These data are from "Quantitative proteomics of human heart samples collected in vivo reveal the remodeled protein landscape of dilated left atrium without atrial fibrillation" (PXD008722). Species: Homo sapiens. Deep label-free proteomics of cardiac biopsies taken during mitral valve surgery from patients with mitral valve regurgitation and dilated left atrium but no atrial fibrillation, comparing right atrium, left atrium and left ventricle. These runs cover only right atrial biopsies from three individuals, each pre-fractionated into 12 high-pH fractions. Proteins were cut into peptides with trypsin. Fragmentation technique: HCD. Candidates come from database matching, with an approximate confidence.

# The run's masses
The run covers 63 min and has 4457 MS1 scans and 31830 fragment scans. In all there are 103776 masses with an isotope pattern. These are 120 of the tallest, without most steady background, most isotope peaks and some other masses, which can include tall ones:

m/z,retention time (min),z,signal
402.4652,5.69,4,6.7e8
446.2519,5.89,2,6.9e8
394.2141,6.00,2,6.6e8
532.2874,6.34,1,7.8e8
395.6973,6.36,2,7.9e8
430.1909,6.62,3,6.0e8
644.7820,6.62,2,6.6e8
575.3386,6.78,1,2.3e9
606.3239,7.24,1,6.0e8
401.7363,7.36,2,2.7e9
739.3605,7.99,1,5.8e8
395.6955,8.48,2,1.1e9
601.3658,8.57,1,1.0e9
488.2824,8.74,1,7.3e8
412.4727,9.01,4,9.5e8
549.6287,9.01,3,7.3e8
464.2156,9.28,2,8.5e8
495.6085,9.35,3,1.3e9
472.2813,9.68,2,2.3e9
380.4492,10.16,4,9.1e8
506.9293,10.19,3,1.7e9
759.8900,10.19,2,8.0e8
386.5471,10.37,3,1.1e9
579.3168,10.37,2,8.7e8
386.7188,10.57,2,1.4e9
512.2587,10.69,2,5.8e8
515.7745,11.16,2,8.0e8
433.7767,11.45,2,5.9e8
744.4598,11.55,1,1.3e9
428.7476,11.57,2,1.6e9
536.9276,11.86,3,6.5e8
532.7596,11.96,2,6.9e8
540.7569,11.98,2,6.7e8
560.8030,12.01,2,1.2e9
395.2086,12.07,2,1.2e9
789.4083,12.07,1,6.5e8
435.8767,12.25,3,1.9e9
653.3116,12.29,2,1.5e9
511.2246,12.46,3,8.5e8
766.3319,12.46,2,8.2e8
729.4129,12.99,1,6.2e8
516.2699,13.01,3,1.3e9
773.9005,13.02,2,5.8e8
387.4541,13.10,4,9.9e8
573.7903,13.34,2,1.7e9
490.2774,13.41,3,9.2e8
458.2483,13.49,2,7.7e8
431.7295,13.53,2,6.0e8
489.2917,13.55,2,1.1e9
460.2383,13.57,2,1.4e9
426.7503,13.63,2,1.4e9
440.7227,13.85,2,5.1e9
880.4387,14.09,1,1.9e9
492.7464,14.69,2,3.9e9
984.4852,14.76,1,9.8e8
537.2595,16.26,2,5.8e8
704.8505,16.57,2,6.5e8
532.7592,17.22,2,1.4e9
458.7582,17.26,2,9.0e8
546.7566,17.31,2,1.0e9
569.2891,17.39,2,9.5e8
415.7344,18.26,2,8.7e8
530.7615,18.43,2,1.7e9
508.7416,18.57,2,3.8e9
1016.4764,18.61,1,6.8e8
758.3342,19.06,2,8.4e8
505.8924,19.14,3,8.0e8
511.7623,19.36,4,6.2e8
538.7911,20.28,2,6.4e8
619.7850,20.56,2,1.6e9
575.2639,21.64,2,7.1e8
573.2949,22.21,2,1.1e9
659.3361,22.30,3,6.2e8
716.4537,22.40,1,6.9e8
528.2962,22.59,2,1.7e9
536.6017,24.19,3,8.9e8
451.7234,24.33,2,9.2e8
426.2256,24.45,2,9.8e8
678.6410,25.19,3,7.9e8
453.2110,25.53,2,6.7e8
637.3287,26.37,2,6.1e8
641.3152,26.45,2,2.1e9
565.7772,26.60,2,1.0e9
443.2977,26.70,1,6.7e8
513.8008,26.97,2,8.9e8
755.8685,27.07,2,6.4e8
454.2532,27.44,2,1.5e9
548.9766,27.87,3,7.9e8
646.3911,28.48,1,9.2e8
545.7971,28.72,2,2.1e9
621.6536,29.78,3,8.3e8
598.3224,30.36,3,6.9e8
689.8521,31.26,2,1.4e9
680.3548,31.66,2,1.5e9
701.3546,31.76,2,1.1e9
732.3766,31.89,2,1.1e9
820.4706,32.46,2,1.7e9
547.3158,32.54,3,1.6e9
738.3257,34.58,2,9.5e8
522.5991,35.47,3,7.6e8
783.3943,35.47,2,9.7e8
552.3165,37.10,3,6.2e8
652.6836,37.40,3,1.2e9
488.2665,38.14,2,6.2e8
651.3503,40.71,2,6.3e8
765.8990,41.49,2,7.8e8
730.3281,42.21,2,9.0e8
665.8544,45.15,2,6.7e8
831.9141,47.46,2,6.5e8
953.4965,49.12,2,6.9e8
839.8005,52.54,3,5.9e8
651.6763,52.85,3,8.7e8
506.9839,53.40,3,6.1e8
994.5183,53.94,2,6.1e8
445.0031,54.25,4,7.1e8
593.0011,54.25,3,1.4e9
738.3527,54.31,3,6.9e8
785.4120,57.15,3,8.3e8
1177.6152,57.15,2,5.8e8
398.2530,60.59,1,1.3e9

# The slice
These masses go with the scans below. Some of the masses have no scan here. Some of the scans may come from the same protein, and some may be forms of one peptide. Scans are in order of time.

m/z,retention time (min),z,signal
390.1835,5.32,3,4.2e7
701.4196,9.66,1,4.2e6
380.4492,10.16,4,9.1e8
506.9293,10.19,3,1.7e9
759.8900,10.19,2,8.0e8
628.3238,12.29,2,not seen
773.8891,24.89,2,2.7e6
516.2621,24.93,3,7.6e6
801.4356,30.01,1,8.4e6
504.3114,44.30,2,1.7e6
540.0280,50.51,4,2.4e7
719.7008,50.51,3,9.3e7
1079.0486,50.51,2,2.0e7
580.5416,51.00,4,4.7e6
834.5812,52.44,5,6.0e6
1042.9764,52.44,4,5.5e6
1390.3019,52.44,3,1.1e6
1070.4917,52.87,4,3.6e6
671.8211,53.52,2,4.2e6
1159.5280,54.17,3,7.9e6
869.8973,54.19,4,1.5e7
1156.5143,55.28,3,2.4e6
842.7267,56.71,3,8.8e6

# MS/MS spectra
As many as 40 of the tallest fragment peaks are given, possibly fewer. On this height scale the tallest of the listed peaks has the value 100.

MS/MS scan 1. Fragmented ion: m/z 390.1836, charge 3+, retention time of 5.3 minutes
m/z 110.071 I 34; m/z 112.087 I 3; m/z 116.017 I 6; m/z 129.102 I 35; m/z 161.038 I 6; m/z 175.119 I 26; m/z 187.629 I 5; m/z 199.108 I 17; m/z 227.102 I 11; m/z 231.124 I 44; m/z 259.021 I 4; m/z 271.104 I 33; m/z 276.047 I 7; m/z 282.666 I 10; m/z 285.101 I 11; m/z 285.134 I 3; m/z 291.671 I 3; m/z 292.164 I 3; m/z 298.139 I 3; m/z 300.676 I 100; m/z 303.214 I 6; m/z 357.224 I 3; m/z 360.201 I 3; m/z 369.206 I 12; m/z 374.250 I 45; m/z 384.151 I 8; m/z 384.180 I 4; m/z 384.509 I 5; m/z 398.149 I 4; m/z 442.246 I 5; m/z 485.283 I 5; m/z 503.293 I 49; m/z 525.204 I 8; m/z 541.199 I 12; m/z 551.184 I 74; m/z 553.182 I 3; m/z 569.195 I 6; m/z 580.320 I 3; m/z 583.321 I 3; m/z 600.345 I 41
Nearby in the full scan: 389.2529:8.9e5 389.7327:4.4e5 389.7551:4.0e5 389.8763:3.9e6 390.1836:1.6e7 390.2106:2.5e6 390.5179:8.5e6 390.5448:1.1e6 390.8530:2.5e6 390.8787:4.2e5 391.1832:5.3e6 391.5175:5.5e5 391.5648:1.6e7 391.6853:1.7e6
Explained peaks: 300.676 y5^2 | 551.184 b4-H2O | 503.293 y4 | 374.250 y3 | 600.345 y5 | 110.071 imm. H | 175.119 y1 | 199.108 PE-CO internal | 369.206 y6^2 | 541.199 a4 | 285.101 b4^2 | 227.102 PE internal | 276.047 a2 | 303.214 y2 | 569.195 b4 | 116.017 a1 | 384.509 precursor-NH3^3 | 485.283 y4-H2O | 187.629 y3^2 | 384.180 precursor-H2O^3 | 398.149 b6^2 | 357.224 y3-NH3 | 360.201 y6-H2O^2 | 291.671 y5-H2O^2 | 292.164 y5-NH3^2 | 583.321 y5-NH3 | 112.087 imm. R-NH3 | 298.139 PEA internal
Match: C[Pyro-carbamidomethyl]C[Carbamidomethyl]KHPEAKR (75%); or other (25%)
From: Albumin (ALB, P02768), if the peptide is right

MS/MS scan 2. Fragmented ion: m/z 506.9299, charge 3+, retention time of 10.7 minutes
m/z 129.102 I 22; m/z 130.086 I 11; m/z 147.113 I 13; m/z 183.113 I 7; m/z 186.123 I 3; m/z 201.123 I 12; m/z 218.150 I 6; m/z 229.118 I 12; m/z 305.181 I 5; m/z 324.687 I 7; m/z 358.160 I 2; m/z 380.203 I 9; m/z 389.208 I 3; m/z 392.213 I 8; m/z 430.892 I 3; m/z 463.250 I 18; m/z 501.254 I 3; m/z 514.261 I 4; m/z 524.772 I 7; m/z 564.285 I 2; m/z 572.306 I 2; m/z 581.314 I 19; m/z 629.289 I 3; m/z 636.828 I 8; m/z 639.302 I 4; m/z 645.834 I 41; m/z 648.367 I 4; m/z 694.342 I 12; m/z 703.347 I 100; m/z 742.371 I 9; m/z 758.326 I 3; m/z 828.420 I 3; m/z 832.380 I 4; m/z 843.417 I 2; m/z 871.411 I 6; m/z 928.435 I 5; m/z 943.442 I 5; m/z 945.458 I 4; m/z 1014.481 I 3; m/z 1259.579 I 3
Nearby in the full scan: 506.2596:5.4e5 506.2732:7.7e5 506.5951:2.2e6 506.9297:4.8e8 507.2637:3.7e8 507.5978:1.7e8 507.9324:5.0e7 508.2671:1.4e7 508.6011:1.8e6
Explained peaks: 703.347 y13^2 | 645.834 y12^2 | 129.102 y1-H2O | 581.314 y11^2 | 463.250 y5 | 147.113 y1 | 694.342 y13-H2O^2 | 201.123 a2 | 229.118 b2 | 130.086 y1-NH3 | 742.371 b6 | 380.203 y8-H2O^2 | 636.828 y12-H2O^2 | 392.213 y4 | 324.687 y7^2 | 524.772 y10^2 | 871.411 b7 | 218.150 y2 | 928.435 b8 | 305.181 y3 | 514.261 DELR internal | 648.367 y7 | 389.208 y8^2 | 430.892 y12^3 | 186.123 GK internal | 501.254 precursor-NH3^3 | 843.417 a7 | 564.285 b10^2 | 572.306 y11-H2O^2 | 358.160 b3
Match: LDELRDEGKASSAK (99%)
From: Albumin (ALB, P02768)

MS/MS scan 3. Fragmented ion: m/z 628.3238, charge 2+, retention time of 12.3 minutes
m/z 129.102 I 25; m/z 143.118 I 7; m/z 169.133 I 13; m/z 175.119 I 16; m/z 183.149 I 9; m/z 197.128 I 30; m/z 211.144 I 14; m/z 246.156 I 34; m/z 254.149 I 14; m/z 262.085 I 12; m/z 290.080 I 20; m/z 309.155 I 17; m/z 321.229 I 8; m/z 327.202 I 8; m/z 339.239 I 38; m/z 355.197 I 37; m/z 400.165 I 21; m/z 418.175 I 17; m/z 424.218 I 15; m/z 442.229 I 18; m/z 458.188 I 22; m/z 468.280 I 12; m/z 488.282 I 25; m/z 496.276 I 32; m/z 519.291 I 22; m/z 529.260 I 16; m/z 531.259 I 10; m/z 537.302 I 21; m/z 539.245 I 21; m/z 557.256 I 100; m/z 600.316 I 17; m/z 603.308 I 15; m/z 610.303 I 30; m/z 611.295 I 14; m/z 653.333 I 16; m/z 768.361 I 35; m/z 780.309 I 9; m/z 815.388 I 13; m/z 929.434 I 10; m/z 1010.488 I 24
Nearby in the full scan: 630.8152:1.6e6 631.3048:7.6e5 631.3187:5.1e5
Explained peaks: 768.361 b7 | 246.156 y2 | 488.282 y4 | 1010.488 b9 | 653.333 b6 | 175.119 y1 | 603.308 y5 | 815.388 y7 | 929.434 y8 | 143.118 a2
Match: AVRNPDDLEAR (99%)
From: Hydroxyacid-oxoacid transhydrogenase, mitochondrial (ADHFE1, Q8IWW8)

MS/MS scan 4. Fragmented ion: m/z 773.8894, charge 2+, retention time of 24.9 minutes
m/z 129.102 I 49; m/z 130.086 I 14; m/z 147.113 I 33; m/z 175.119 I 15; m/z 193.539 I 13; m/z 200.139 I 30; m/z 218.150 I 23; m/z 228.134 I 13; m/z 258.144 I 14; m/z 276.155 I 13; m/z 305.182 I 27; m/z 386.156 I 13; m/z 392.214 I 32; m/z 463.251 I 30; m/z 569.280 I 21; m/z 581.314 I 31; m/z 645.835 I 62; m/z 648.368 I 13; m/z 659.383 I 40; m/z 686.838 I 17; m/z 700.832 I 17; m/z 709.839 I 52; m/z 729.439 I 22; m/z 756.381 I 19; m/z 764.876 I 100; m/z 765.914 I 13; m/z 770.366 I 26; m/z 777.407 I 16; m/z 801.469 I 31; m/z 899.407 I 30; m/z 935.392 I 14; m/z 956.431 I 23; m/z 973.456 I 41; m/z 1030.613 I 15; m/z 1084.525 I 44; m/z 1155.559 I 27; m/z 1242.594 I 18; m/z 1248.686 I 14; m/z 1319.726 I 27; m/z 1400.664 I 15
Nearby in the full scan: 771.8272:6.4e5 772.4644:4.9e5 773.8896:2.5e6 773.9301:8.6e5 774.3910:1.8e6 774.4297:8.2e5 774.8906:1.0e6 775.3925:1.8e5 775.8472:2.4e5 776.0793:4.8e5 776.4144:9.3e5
Compared with scan 2, the neutral mass is about 28.00 Da heavier. Shared peaks include that scan's y1, y2, y3, y4, y5, y7, y11^2 and y12^2. Moved by the same mass: that scan's b3 to 386.156, b6 to 770.366, b7 to 899.407, b8 to 956.431.
Explained peaks: 764.876 precursor-H2O^2 | 645.835 y12^2 | 129.102 y1-H2O | 1084.525 b9 | 147.113 y1 | 392.214 y4 | 581.314 y11^2 | 463.251 y5 | 899.407 b7 | 200.139 y2-H2O | 305.182 y3 | 1155.559 b10 | 770.366 b6 | 956.431 b8 | 218.150 y2 | 569.280 b10-H2O^2 | 1242.594 b11 | 700.832 b13^2 | 777.407 y8 | 1400.664 b13 | 130.086 y1-NH3 | 648.368 y7 | 386.156 b3
Match: [Formyl]-LDELRDEGKASSAK (90%)
From: Albumin (ALB, P02768)

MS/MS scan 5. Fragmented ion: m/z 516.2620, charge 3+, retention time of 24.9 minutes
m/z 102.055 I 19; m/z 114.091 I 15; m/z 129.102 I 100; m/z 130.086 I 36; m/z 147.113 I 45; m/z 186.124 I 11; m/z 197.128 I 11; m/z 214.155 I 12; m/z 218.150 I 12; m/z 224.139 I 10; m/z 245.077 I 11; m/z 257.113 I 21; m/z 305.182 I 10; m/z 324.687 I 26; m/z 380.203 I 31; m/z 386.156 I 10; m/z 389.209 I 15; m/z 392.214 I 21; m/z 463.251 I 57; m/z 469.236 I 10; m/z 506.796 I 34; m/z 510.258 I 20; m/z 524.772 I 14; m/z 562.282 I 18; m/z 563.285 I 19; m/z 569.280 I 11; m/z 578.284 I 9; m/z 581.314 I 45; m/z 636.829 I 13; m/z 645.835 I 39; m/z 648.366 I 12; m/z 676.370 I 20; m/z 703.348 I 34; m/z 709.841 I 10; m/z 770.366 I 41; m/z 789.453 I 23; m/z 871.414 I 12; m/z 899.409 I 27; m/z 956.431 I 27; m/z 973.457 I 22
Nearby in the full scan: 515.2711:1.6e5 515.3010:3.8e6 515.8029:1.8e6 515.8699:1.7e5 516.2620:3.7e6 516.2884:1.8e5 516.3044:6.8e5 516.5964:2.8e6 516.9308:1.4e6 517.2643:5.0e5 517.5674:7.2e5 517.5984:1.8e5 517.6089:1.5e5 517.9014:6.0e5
The same neutral mass as scan 4, at another charge and at about the same time. The peaks in common include scan 4's y1, y2, y3, y4, y5, y7, y11^2 and y12^2.
Explained peaks: 129.102 y1-H2O | 463.251 y5 | 147.113 y1 | 581.314 y11^2 | 770.366 b6 | 645.835 y12^2 | 130.086 y1-NH3 | 703.348 y13^2 | 380.203 y8-H2O^2 | 899.409 b7 | 956.431 b8 | 324.687 y7^2 | 257.113 b2 | 392.214 y4 | 510.258 precursor-H2O^3 | 102.055 imm. E | 114.091 a1 | 389.209 y8^2 | 524.772 y10^2 | 636.829 y12-H2O^2 | 648.366 y7 | 871.414 a7 | 218.150 y2 | 569.280 b10-H2O^2 | 245.077 DE internal | 186.124 GK internal | 469.236 y13^3 | 386.156 b3 | 305.182 y3 | 578.284 b10^2
Match: [Formyl]-LDELRDEGKASSAK (85%); or other (15%)
From: Albumin (ALB, P02768)

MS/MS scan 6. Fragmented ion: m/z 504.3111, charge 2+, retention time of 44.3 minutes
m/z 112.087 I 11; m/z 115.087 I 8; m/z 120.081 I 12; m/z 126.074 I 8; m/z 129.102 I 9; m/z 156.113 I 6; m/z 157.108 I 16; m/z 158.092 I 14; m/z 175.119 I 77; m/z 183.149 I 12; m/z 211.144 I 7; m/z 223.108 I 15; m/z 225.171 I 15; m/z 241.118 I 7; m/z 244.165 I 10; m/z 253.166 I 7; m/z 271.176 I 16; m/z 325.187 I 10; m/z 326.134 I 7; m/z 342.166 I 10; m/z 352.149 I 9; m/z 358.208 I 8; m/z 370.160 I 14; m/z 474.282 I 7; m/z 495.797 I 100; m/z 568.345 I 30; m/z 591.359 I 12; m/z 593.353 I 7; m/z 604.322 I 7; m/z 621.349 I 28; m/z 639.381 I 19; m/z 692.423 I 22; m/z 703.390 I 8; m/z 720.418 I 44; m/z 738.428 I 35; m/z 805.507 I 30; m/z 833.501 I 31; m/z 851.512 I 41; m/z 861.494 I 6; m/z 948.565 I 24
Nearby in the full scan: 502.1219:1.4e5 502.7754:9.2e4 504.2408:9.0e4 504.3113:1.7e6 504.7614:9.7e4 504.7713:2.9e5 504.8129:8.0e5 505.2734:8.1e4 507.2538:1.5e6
Explained peaks: 495.797 precursor-NH3^2 | 175.119 y1 | 720.418 b6 | 851.512 y7 | 738.428 y6 | 833.501 b7 | 805.507 a7 | 621.349 b5 | 692.423 a6 | 271.176 y2-NH3 | 157.108 y1-H2O | 158.092 y1-NH3 | 591.359 y5 | 120.081 imm. F | 112.087 imm. R-NH3 | 703.390 b6-NH3 | 253.166 b2-NH3 | 604.322 b5-NH3 | 474.282 b4 | 593.353 a5
Match: RLFGFVLR (99%)
From: DCC-interacting protein 13-alpha (APPL1, Q9UKG1)

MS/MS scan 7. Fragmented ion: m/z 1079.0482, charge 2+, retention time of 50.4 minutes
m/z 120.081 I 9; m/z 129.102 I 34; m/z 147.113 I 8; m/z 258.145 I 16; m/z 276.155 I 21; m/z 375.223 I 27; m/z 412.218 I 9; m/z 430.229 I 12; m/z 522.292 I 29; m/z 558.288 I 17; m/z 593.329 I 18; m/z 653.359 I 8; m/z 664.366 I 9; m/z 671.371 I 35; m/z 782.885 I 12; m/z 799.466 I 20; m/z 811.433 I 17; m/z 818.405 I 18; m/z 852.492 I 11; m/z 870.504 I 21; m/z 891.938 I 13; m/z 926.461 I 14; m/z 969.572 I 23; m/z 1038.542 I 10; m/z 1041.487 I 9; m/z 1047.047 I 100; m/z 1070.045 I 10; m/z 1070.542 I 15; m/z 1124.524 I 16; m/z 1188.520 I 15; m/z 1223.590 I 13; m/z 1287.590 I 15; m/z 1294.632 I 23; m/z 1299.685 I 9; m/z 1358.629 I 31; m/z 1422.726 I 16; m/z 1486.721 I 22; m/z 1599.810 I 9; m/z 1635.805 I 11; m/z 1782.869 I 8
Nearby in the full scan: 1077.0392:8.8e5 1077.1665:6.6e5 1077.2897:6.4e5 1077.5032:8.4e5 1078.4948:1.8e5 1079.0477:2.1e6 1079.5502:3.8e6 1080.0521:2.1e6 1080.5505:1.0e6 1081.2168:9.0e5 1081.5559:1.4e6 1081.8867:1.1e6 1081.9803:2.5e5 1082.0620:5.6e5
Explained peaks: 1047.047 precursor-CH4SO^2 | 671.371 b6 | 129.102 y1-H2O | 1358.629 y12 | 522.292 y4 | 375.223 y3 | 969.572 b9 | 1294.632 y12-CH4SO | 1486.721 y13 | 870.504 b8 | 276.155 y2 | 799.466 b7 | 818.405 b15^2 | 593.329 y5 | 558.288 b5 | 811.433 y7 | 1124.524 y10-CH4SO | 258.145 y2-H2O | 1422.726 y13-CH4SO | 1188.520 y10 | 1287.590 y11 | 1070.542 precursor-NH3^2 | 926.461 y8 | 891.938 b16^2 | 1223.590 y11-CH4SO | 430.229 b4 | 782.885 b14^2 | 852.492 b8-H2O | 1635.805 b15 | 1070.045 precursor-H2O^2 | 664.366 y6 | 1041.487 y9 | 412.218 b4-H2O | 1599.810 y14 | 120.081 imm. F | 147.113 y1 | 653.359 b6-H2O | 1782.869 b16
Match: ATKEQLKAVM[Oxidation]DDFAAFVEK (99%)
From: Albumin (ALB, P02768)

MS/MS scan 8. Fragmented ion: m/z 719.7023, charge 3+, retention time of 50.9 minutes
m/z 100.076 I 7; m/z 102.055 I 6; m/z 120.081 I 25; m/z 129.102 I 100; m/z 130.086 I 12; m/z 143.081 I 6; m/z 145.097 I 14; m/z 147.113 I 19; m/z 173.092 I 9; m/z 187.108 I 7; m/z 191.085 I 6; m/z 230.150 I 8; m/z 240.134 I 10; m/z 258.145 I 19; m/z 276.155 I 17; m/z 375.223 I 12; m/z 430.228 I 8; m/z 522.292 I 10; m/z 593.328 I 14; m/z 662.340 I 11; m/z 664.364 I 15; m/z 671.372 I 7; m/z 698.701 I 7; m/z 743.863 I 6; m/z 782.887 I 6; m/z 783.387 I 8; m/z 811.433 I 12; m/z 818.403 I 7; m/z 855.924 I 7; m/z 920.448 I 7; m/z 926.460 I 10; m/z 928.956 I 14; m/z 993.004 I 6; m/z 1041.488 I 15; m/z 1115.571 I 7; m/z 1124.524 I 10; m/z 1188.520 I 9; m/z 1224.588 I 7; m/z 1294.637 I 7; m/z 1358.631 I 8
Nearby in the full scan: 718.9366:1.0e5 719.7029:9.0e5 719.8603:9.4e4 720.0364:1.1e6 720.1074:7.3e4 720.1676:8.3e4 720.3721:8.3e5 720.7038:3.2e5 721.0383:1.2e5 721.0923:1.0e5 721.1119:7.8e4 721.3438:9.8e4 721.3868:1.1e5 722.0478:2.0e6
The same neutral mass as scan 7, at another charge and at about the same time. Recurring here: that scan's y4, y5, y6, y7, y8, y9, y10 and y12.
Explained peaks: 129.102 y1-H2O | 120.081 imm. F | 258.145 y2-H2O | 147.113 y1 | 276.155 y2 | 1041.488 y9 | 664.364 y6 | 928.956 y16^2 | 145.097 a2 | 593.328 y5 | 130.086 y1-NH3 | 375.223 y3 | 811.433 y7 | 662.340 y17^3 | 1124.524 y10-CH4SO | 926.460 y8 | 522.292 y4 | 173.092 b2 | 1188.520 y10 | 1358.631 y12 | 430.228 b4 | 783.387 b14^2+i | 230.150 TK internal | 818.403 b15^2 | 671.372 b6 | 1294.637 y12-CH4SO | 855.924 y15-NH3^2 | 920.448 y16-NH3^2 | 782.887 b14^2 | 743.863 y13^2 | 993.004 y17^2 | 143.081 AA internal | 102.055 imm. E
Match: ATKEQLKAVM[Oxidation]DDFAAFVEK (99%)
From: Albumin (ALB, P02768)

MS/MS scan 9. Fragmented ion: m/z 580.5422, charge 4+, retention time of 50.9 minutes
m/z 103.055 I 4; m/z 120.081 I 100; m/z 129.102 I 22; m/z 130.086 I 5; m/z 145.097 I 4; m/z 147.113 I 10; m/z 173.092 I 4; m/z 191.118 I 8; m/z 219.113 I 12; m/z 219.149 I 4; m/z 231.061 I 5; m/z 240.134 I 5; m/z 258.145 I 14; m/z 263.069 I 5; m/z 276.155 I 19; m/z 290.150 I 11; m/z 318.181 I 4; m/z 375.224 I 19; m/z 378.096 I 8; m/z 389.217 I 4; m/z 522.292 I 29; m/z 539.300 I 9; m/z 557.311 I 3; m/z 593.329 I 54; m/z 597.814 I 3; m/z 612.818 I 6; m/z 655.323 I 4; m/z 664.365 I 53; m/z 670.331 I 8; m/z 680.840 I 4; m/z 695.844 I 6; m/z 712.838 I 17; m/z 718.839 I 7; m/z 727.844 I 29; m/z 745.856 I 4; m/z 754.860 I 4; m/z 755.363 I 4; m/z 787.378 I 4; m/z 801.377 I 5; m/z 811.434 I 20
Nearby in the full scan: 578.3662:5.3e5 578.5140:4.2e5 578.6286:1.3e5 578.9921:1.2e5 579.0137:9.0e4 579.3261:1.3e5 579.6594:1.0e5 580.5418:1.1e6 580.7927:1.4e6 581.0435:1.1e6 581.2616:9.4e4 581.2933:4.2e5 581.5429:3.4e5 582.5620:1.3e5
Explained peaks: 120.081 imm. F | 593.329 y5 | 664.365 y6 | 522.292 y4 | 129.102 y1-H2O | 811.434 y7 | 375.224 y3 | 276.155 y2 | 258.145 y2-H2O | 219.113 FA internal | 290.150 FAA internal | 147.113 y1 | 191.118 FA-CO internal | 378.096 M[Oxidation]DD internal | 231.061 DD internal | 263.069 M[Oxidation]D internal | 130.086 y1-NH3 | 755.363 b12^2+i | 389.217 AAFV internal | 173.092 b2 | 318.181 AFV internal | 745.856 b12-H2O^2 | 754.860 b12^2 | 145.097 a2 | 557.311 b9-H2O^2
Match: ATK[Hex]EQLKAVM[Oxidation]DDFAAFVEK (30%); or ATKEQLK[Hex]AVM[Oxidation]DDFAAFVEK (10%); or other (60%)
The doubt is over which residue is modified.
From: Albumin (ALB, P02768), if the peptide is right

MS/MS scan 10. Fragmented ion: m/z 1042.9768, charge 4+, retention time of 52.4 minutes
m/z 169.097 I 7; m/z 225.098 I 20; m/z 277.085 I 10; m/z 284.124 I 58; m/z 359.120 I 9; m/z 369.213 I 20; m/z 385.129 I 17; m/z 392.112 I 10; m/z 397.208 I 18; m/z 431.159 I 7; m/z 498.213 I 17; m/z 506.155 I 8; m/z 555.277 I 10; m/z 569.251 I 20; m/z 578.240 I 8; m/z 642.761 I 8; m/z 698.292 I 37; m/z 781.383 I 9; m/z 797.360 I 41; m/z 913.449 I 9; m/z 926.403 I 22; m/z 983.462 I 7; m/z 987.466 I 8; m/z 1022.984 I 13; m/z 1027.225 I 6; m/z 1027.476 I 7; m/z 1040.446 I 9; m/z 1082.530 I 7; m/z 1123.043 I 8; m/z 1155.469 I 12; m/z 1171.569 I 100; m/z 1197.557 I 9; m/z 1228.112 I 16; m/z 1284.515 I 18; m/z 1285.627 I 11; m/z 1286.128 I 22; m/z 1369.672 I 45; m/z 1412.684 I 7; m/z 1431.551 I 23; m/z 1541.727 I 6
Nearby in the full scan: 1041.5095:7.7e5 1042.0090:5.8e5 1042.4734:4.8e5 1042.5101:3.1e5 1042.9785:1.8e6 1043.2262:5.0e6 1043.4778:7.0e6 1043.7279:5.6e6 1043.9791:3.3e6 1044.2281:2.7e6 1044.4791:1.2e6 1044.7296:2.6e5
Explained peaks: 1171.569 y21^2 | 284.124 PAD internal | 1369.672 y25^2 | 797.360 b7 | 698.292 b6 | 1431.551 b12 | 926.403 b8 | 1286.128 y23^2+i | 369.213 PSLA internal | 225.098 b2 | 569.251 b5 | 397.208 PADL internal | 1284.515 b11 | 498.213 b4 | 385.129 b3 | 1228.112 y22^2 | 1022.984 y18^2 | 1155.469 b10 | 1285.627 y23^2 | 277.085 EM[Oxidation] internal | 392.112 DEM[Oxidation] internal | 555.277 PSLAAD internal | 781.383 y21^3 | 359.120 END internal | 1197.557 y10 | 1040.446 b9 | 913.449 y25^3 | 1123.043 y20^2 | 578.240 b10^2 | 642.761 b11^2 | 506.155 NDEM[Oxidation] internal | 987.466 y17^2 | 983.462 y8 | 169.097 PA internal | 1082.530 y9 | 431.159 M[Oxidation]PAD internal | 1412.684 y12 | 1541.727 y13
Match: SHC[Carbamidomethyl]IAEVENDEM[Oxidation]PADLPSLAADFVESKDVC[Carbamidomethyl]KNYAEAK (99%)
From: Albumin (ALB, P02768)

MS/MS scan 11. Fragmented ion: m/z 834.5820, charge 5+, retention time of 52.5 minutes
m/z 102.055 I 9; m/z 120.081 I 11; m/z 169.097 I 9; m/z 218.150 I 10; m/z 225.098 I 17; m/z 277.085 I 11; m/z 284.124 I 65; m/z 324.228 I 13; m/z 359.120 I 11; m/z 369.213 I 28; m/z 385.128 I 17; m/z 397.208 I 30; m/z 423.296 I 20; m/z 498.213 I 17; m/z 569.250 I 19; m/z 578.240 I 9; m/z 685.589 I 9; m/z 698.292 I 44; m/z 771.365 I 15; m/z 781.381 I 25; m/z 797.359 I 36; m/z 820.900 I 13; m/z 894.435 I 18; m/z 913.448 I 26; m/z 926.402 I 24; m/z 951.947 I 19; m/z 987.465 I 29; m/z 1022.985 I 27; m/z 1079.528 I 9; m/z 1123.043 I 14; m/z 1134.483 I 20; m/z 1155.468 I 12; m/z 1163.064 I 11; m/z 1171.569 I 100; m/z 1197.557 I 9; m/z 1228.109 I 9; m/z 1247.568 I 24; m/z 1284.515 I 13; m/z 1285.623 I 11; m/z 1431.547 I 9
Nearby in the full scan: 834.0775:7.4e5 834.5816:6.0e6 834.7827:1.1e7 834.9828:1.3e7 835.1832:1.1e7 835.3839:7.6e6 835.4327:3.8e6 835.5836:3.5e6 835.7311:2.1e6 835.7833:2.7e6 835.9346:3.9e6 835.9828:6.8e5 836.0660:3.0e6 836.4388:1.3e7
The same neutral mass as scan 10, at another charge and at about the same time. Recurring here: that scan's y17^2, y18^2, y20^2, y21^2, y21^3, y22^2, y23^2 and y25^3.
Explained peaks: 1171.569 y21^2 | 284.124 PAD internal | 698.292 b6 | 797.359 b7 | 397.208 PADL internal | 987.465 y17^2 | 369.213 PSLA internal | 1022.985 y18^2 | 913.448 y25^3 | 781.381 y21^3 | 926.402 b8 | 951.947 y16^2 | 569.250 b5 | 894.435 y15^2 | 498.213 b4 | 385.128 b3 | 225.098 b2 | 771.365 y13^2 | 1123.043 y20^2 | 820.900 y14^2 | 1284.515 b11 | 1155.468 b10 | 277.085 EM[Oxidation] internal | 1163.064 y21-NH3^2 | 359.120 END internal | 1285.623 y23^2 | 120.081 imm. F | 218.150 y2 | 169.097 PA internal | 1228.109 y22^2 | 1079.528 y19^2 | 578.240 b10^2 | 1431.547 b12 | 102.055 imm. E | 1197.557 y10
Match: SHC[Carbamidomethyl]IAEVENDEM[Oxidation]PADLPSLAADFVESKDVC[Carbamidomethyl]KNYAEAK (99%)
From: Albumin (ALB, P02768)

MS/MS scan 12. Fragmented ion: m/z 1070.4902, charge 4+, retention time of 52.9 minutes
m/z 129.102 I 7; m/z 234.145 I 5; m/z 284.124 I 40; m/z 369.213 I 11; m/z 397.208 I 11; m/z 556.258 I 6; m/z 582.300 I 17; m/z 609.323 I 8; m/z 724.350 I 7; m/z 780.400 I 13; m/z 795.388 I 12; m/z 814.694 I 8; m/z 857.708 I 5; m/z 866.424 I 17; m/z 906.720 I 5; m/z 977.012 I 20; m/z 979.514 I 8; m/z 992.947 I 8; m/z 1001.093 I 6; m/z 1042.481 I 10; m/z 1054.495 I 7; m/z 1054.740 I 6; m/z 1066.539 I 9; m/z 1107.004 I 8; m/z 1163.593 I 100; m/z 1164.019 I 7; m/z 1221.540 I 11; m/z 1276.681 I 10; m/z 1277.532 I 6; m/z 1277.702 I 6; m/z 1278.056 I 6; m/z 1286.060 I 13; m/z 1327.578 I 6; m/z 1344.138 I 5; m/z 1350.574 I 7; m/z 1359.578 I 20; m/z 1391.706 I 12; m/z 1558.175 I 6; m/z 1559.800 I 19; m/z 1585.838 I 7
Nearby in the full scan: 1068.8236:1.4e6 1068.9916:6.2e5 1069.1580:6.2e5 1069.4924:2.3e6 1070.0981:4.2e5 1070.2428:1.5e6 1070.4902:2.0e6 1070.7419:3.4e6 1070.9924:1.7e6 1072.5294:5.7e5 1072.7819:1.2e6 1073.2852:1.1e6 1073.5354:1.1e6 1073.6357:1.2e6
Explained peaks: 1163.593 y11 | 284.124 PAD internal | 1359.578 b22^2 | 1559.800 y15 | 866.424 y8 | 582.300 y11^2 | 780.400 y15^2 | 1286.060 b21^2 | 795.388 y7 | 1391.706 y13 | 397.208 PADL internal | 369.213 PSLA internal | 1221.540 b20^2 | 1276.681 y12 | 1042.481 b17^2 | 1066.539 y10 | 814.694 b20^3 | 992.947 b16^2 | 1107.004 b18^2 | 609.323 y5 | 979.514 y9 | 724.350 y6 | 1164.019 b19^2 | 1350.574 b22-H2O^2 | 129.102 y1-H2O | 1001.093 b25^3 | 857.708 b21^3 | 234.145 y2 | 906.720 b22^3
Match: EC[Carbamidomethyl]C[Carbamidomethyl]EKPLLEKSHC[Carbamidomethyl]IAEVENDEM[Oxidation]PADLPSLAADFVESK at M+2 (90%)
From: Albumin (ALB, P02768)

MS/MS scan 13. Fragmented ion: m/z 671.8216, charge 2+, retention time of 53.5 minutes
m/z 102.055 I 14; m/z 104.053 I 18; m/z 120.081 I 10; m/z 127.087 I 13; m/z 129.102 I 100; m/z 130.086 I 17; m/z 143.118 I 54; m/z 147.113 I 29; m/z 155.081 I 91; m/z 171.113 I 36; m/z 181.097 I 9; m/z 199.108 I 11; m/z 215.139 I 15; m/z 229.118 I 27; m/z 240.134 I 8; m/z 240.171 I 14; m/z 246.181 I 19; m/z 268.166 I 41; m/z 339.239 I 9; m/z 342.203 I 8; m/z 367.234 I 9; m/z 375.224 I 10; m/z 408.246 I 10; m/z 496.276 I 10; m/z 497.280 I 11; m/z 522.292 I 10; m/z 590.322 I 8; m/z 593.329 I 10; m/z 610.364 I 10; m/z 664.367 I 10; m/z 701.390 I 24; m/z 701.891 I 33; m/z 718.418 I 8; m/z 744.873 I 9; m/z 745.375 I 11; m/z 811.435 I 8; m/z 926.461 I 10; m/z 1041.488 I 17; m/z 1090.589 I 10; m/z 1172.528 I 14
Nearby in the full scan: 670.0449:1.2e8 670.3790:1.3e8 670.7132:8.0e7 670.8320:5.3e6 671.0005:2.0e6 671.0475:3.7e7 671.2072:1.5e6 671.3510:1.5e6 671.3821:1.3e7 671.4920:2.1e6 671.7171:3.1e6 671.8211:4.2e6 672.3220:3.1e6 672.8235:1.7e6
Relative to scan 7, this peptide measures about 814.45 Da lighter. Recurring here: that scan's y1, y3, y4, y5, y6, y7, y8 and y9.
Explained peaks: 129.102 y1-H2O | 143.118 a2 | 171.113 b2 | 147.113 y1 | 104.053 imm. M | 1041.488 y9 | 130.086 y1-NH3 | 1172.528 y10 | 102.055 imm. E | 664.367 y6 | 375.224 y3 | 593.329 y5 | 926.461 y8 | 120.081 imm. F | 522.292 y4 | 811.435 y7
Match: AVMDDFAAFVEK (98%)
From: Albumin (ALB, P02768)

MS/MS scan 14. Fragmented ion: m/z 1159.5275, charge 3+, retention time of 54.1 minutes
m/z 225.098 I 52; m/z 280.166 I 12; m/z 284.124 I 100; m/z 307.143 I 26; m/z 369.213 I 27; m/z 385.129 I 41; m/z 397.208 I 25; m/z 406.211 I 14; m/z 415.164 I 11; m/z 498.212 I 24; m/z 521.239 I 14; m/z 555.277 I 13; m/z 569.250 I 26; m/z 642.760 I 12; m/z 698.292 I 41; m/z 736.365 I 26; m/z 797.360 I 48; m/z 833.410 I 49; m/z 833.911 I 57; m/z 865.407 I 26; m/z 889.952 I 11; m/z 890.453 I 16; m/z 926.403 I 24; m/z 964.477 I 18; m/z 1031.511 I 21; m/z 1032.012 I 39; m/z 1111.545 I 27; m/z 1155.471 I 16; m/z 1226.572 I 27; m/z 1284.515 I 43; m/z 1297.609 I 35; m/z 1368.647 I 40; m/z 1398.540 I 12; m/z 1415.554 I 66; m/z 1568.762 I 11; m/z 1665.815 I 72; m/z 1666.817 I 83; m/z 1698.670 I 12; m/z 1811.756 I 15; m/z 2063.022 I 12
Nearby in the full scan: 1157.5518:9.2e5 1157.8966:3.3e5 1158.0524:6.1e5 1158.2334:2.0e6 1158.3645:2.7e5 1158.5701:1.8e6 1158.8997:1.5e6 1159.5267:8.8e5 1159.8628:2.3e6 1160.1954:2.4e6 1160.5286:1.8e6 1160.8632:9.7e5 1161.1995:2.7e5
Relative to scan 11, the neutral mass is about 692.31 Da lighter. Shared peaks include scan 11's b3, b4, b5, b6, b7, b8, b10 and b11.
Explained peaks: 284.124 PAD internal | 1666.817 y15+i | 1665.815 y15 | 1415.554 b12 | 833.911 y15^2+i | 225.098 b2 | 833.410 y15^2 | 797.360 b7 | 1284.515 b11 | 385.129 b3 | 698.292 b6 | 1368.647 y12 | 1032.012 y19^2+i | 1297.609 y11 | 369.213 PSLA internal | 1111.545 y9 | 1226.572 y10 | 736.365 y6 | 865.407 y7 | 569.250 b5 | 307.143 y2 | 397.208 PADL internal | 926.403 b8 | 498.212 b4 | 1031.511 y19^2 | 964.477 y8 | 890.453 y16^2+i | 1155.471 b10 | 1811.756 b16 | 406.211 y3 | 521.239 y4 | 555.277 PSLAAD internal | 1698.670 b15 | 642.760 b11^2 | 1398.540 b12-NH3 | 1568.762 y14 | 415.164 MPAD internal | 889.952 y16^2
Match: SHC[Carbamidomethyl]IAEVENDEMPADLPSLAADFVESKDVC[Carbamidomethyl]K (99%)
From: Albumin (ALB, P02768)

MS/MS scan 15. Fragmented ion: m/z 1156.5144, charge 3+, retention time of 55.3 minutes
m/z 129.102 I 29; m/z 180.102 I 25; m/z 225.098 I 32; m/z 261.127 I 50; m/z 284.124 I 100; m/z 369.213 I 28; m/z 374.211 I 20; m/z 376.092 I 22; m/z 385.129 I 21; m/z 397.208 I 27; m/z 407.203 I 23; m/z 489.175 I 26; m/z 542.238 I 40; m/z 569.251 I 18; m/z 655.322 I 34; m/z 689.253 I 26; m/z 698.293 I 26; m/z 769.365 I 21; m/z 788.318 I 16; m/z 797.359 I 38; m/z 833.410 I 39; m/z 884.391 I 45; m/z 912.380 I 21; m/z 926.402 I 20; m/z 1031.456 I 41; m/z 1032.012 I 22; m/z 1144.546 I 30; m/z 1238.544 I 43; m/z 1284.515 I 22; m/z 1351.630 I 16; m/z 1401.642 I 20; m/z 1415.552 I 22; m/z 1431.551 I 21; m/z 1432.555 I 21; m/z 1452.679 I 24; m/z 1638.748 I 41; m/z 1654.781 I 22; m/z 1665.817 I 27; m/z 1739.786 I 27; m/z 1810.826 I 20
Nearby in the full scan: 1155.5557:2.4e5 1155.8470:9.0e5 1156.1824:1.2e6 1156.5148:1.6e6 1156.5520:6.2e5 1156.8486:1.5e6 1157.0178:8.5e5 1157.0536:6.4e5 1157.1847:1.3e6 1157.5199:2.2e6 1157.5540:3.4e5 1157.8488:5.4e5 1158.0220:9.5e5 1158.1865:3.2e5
Explained peaks: 284.124 PAD internal | 833.410 y15^2 | 225.098 b2 | 129.102 y1-H2O | 369.213 PSLA internal | 1665.817 y15 | 397.208 PADL internal | 689.253 b6 | 489.175 b4 | 376.092 b3 | 1351.630 y12-NH3 | 788.318 b7
Match: SHC[Trioxidation]IAEVENDEMPADLPSLAADFVESKDVC[Carbamidomethyl]K (40%); or other (60%)
From: Albumin (ALB, P02768), if the peptide is right

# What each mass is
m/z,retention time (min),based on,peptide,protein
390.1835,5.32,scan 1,C[Pyro-carbamidomethyl]C[Carbamidomethyl]KHPEAKR (uncertain),"ALB, if the peptide is right"
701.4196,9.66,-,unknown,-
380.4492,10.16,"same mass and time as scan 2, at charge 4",LDELRDEGKASSAK,ALB
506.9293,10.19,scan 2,LDELRDEGKASSAK,ALB
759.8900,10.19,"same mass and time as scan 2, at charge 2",LDELRDEGKASSAK,ALB
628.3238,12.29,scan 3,AVRNPDDLEAR,ADHFE1
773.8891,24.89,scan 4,[Formyl]-LDELRDEGKASSAK,ALB
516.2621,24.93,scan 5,[Formyl]-LDELRDEGKASSAK,ALB
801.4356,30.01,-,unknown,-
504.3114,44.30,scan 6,RLFGFVLR,APPL1
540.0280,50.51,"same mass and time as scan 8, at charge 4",ATKEQLKAVM[Oxidation]DDFAAFVEK,ALB
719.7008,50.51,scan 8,ATKEQLKAVM[Oxidation]DDFAAFVEK,ALB
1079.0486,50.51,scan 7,ATKEQLKAVM[Oxidation]DDFAAFVEK,ALB
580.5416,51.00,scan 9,ATK[Hex]EQLKAVM[Oxidation]DDFAAFVEK (only a guess),"ALB, if the peptide is right"
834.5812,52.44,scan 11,SHC[Carbamidomethyl]IAEVENDEM[Oxidation]PADLPSLAADFVESKDVC[Carbamidomethyl]KNYAEAK,ALB
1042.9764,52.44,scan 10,SHC[Carbamidomethyl]IAEVENDEM[Oxidation]PADLPSLAADFVESKDVC[Carbamidomethyl]KNYAEAK,ALB
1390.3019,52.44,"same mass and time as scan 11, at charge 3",SHC[Carbamidomethyl]IAEVENDEM[Oxidation]PADLPSLAADFVESKDVC[Carbamidomethyl]KNYAEAK,ALB
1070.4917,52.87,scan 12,EC[Carbamidomethyl]C[Carbamidomethyl]EKPLLEKSHC[Carbamidomethyl]IAEVENDEM[Oxidation]PADLPSLAADFVESK at M+2,ALB
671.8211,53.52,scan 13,AVMDDFAAFVEK,ALB
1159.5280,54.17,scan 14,SHC[Carbamidomethyl]IAEVENDEMPADLPSLAADFVESKDVC[Carbamidomethyl]K,ALB
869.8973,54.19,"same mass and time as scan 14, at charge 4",SHC[Carbamidomethyl]IAEVENDEMPADLPSLAADFVESKDVC[Carbamidomethyl]K,ALB
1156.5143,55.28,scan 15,SHC[Trioxidation]IAEVENDEMPADLPSLAADFVESKDVC[Carbamidomethyl]K (only a guess),"ALB, if the peptide is right"
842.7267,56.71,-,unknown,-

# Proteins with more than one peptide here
- Scans 2, 4, 5, 7, 8, 10, 11, 12, 13 and 14: 6 peptides of Albumin (ALB, P02768). These scans cover residues 206-219, 301-347 and 563-581 of its 609 residues. Scans 1, 9 and 15 may belong here too.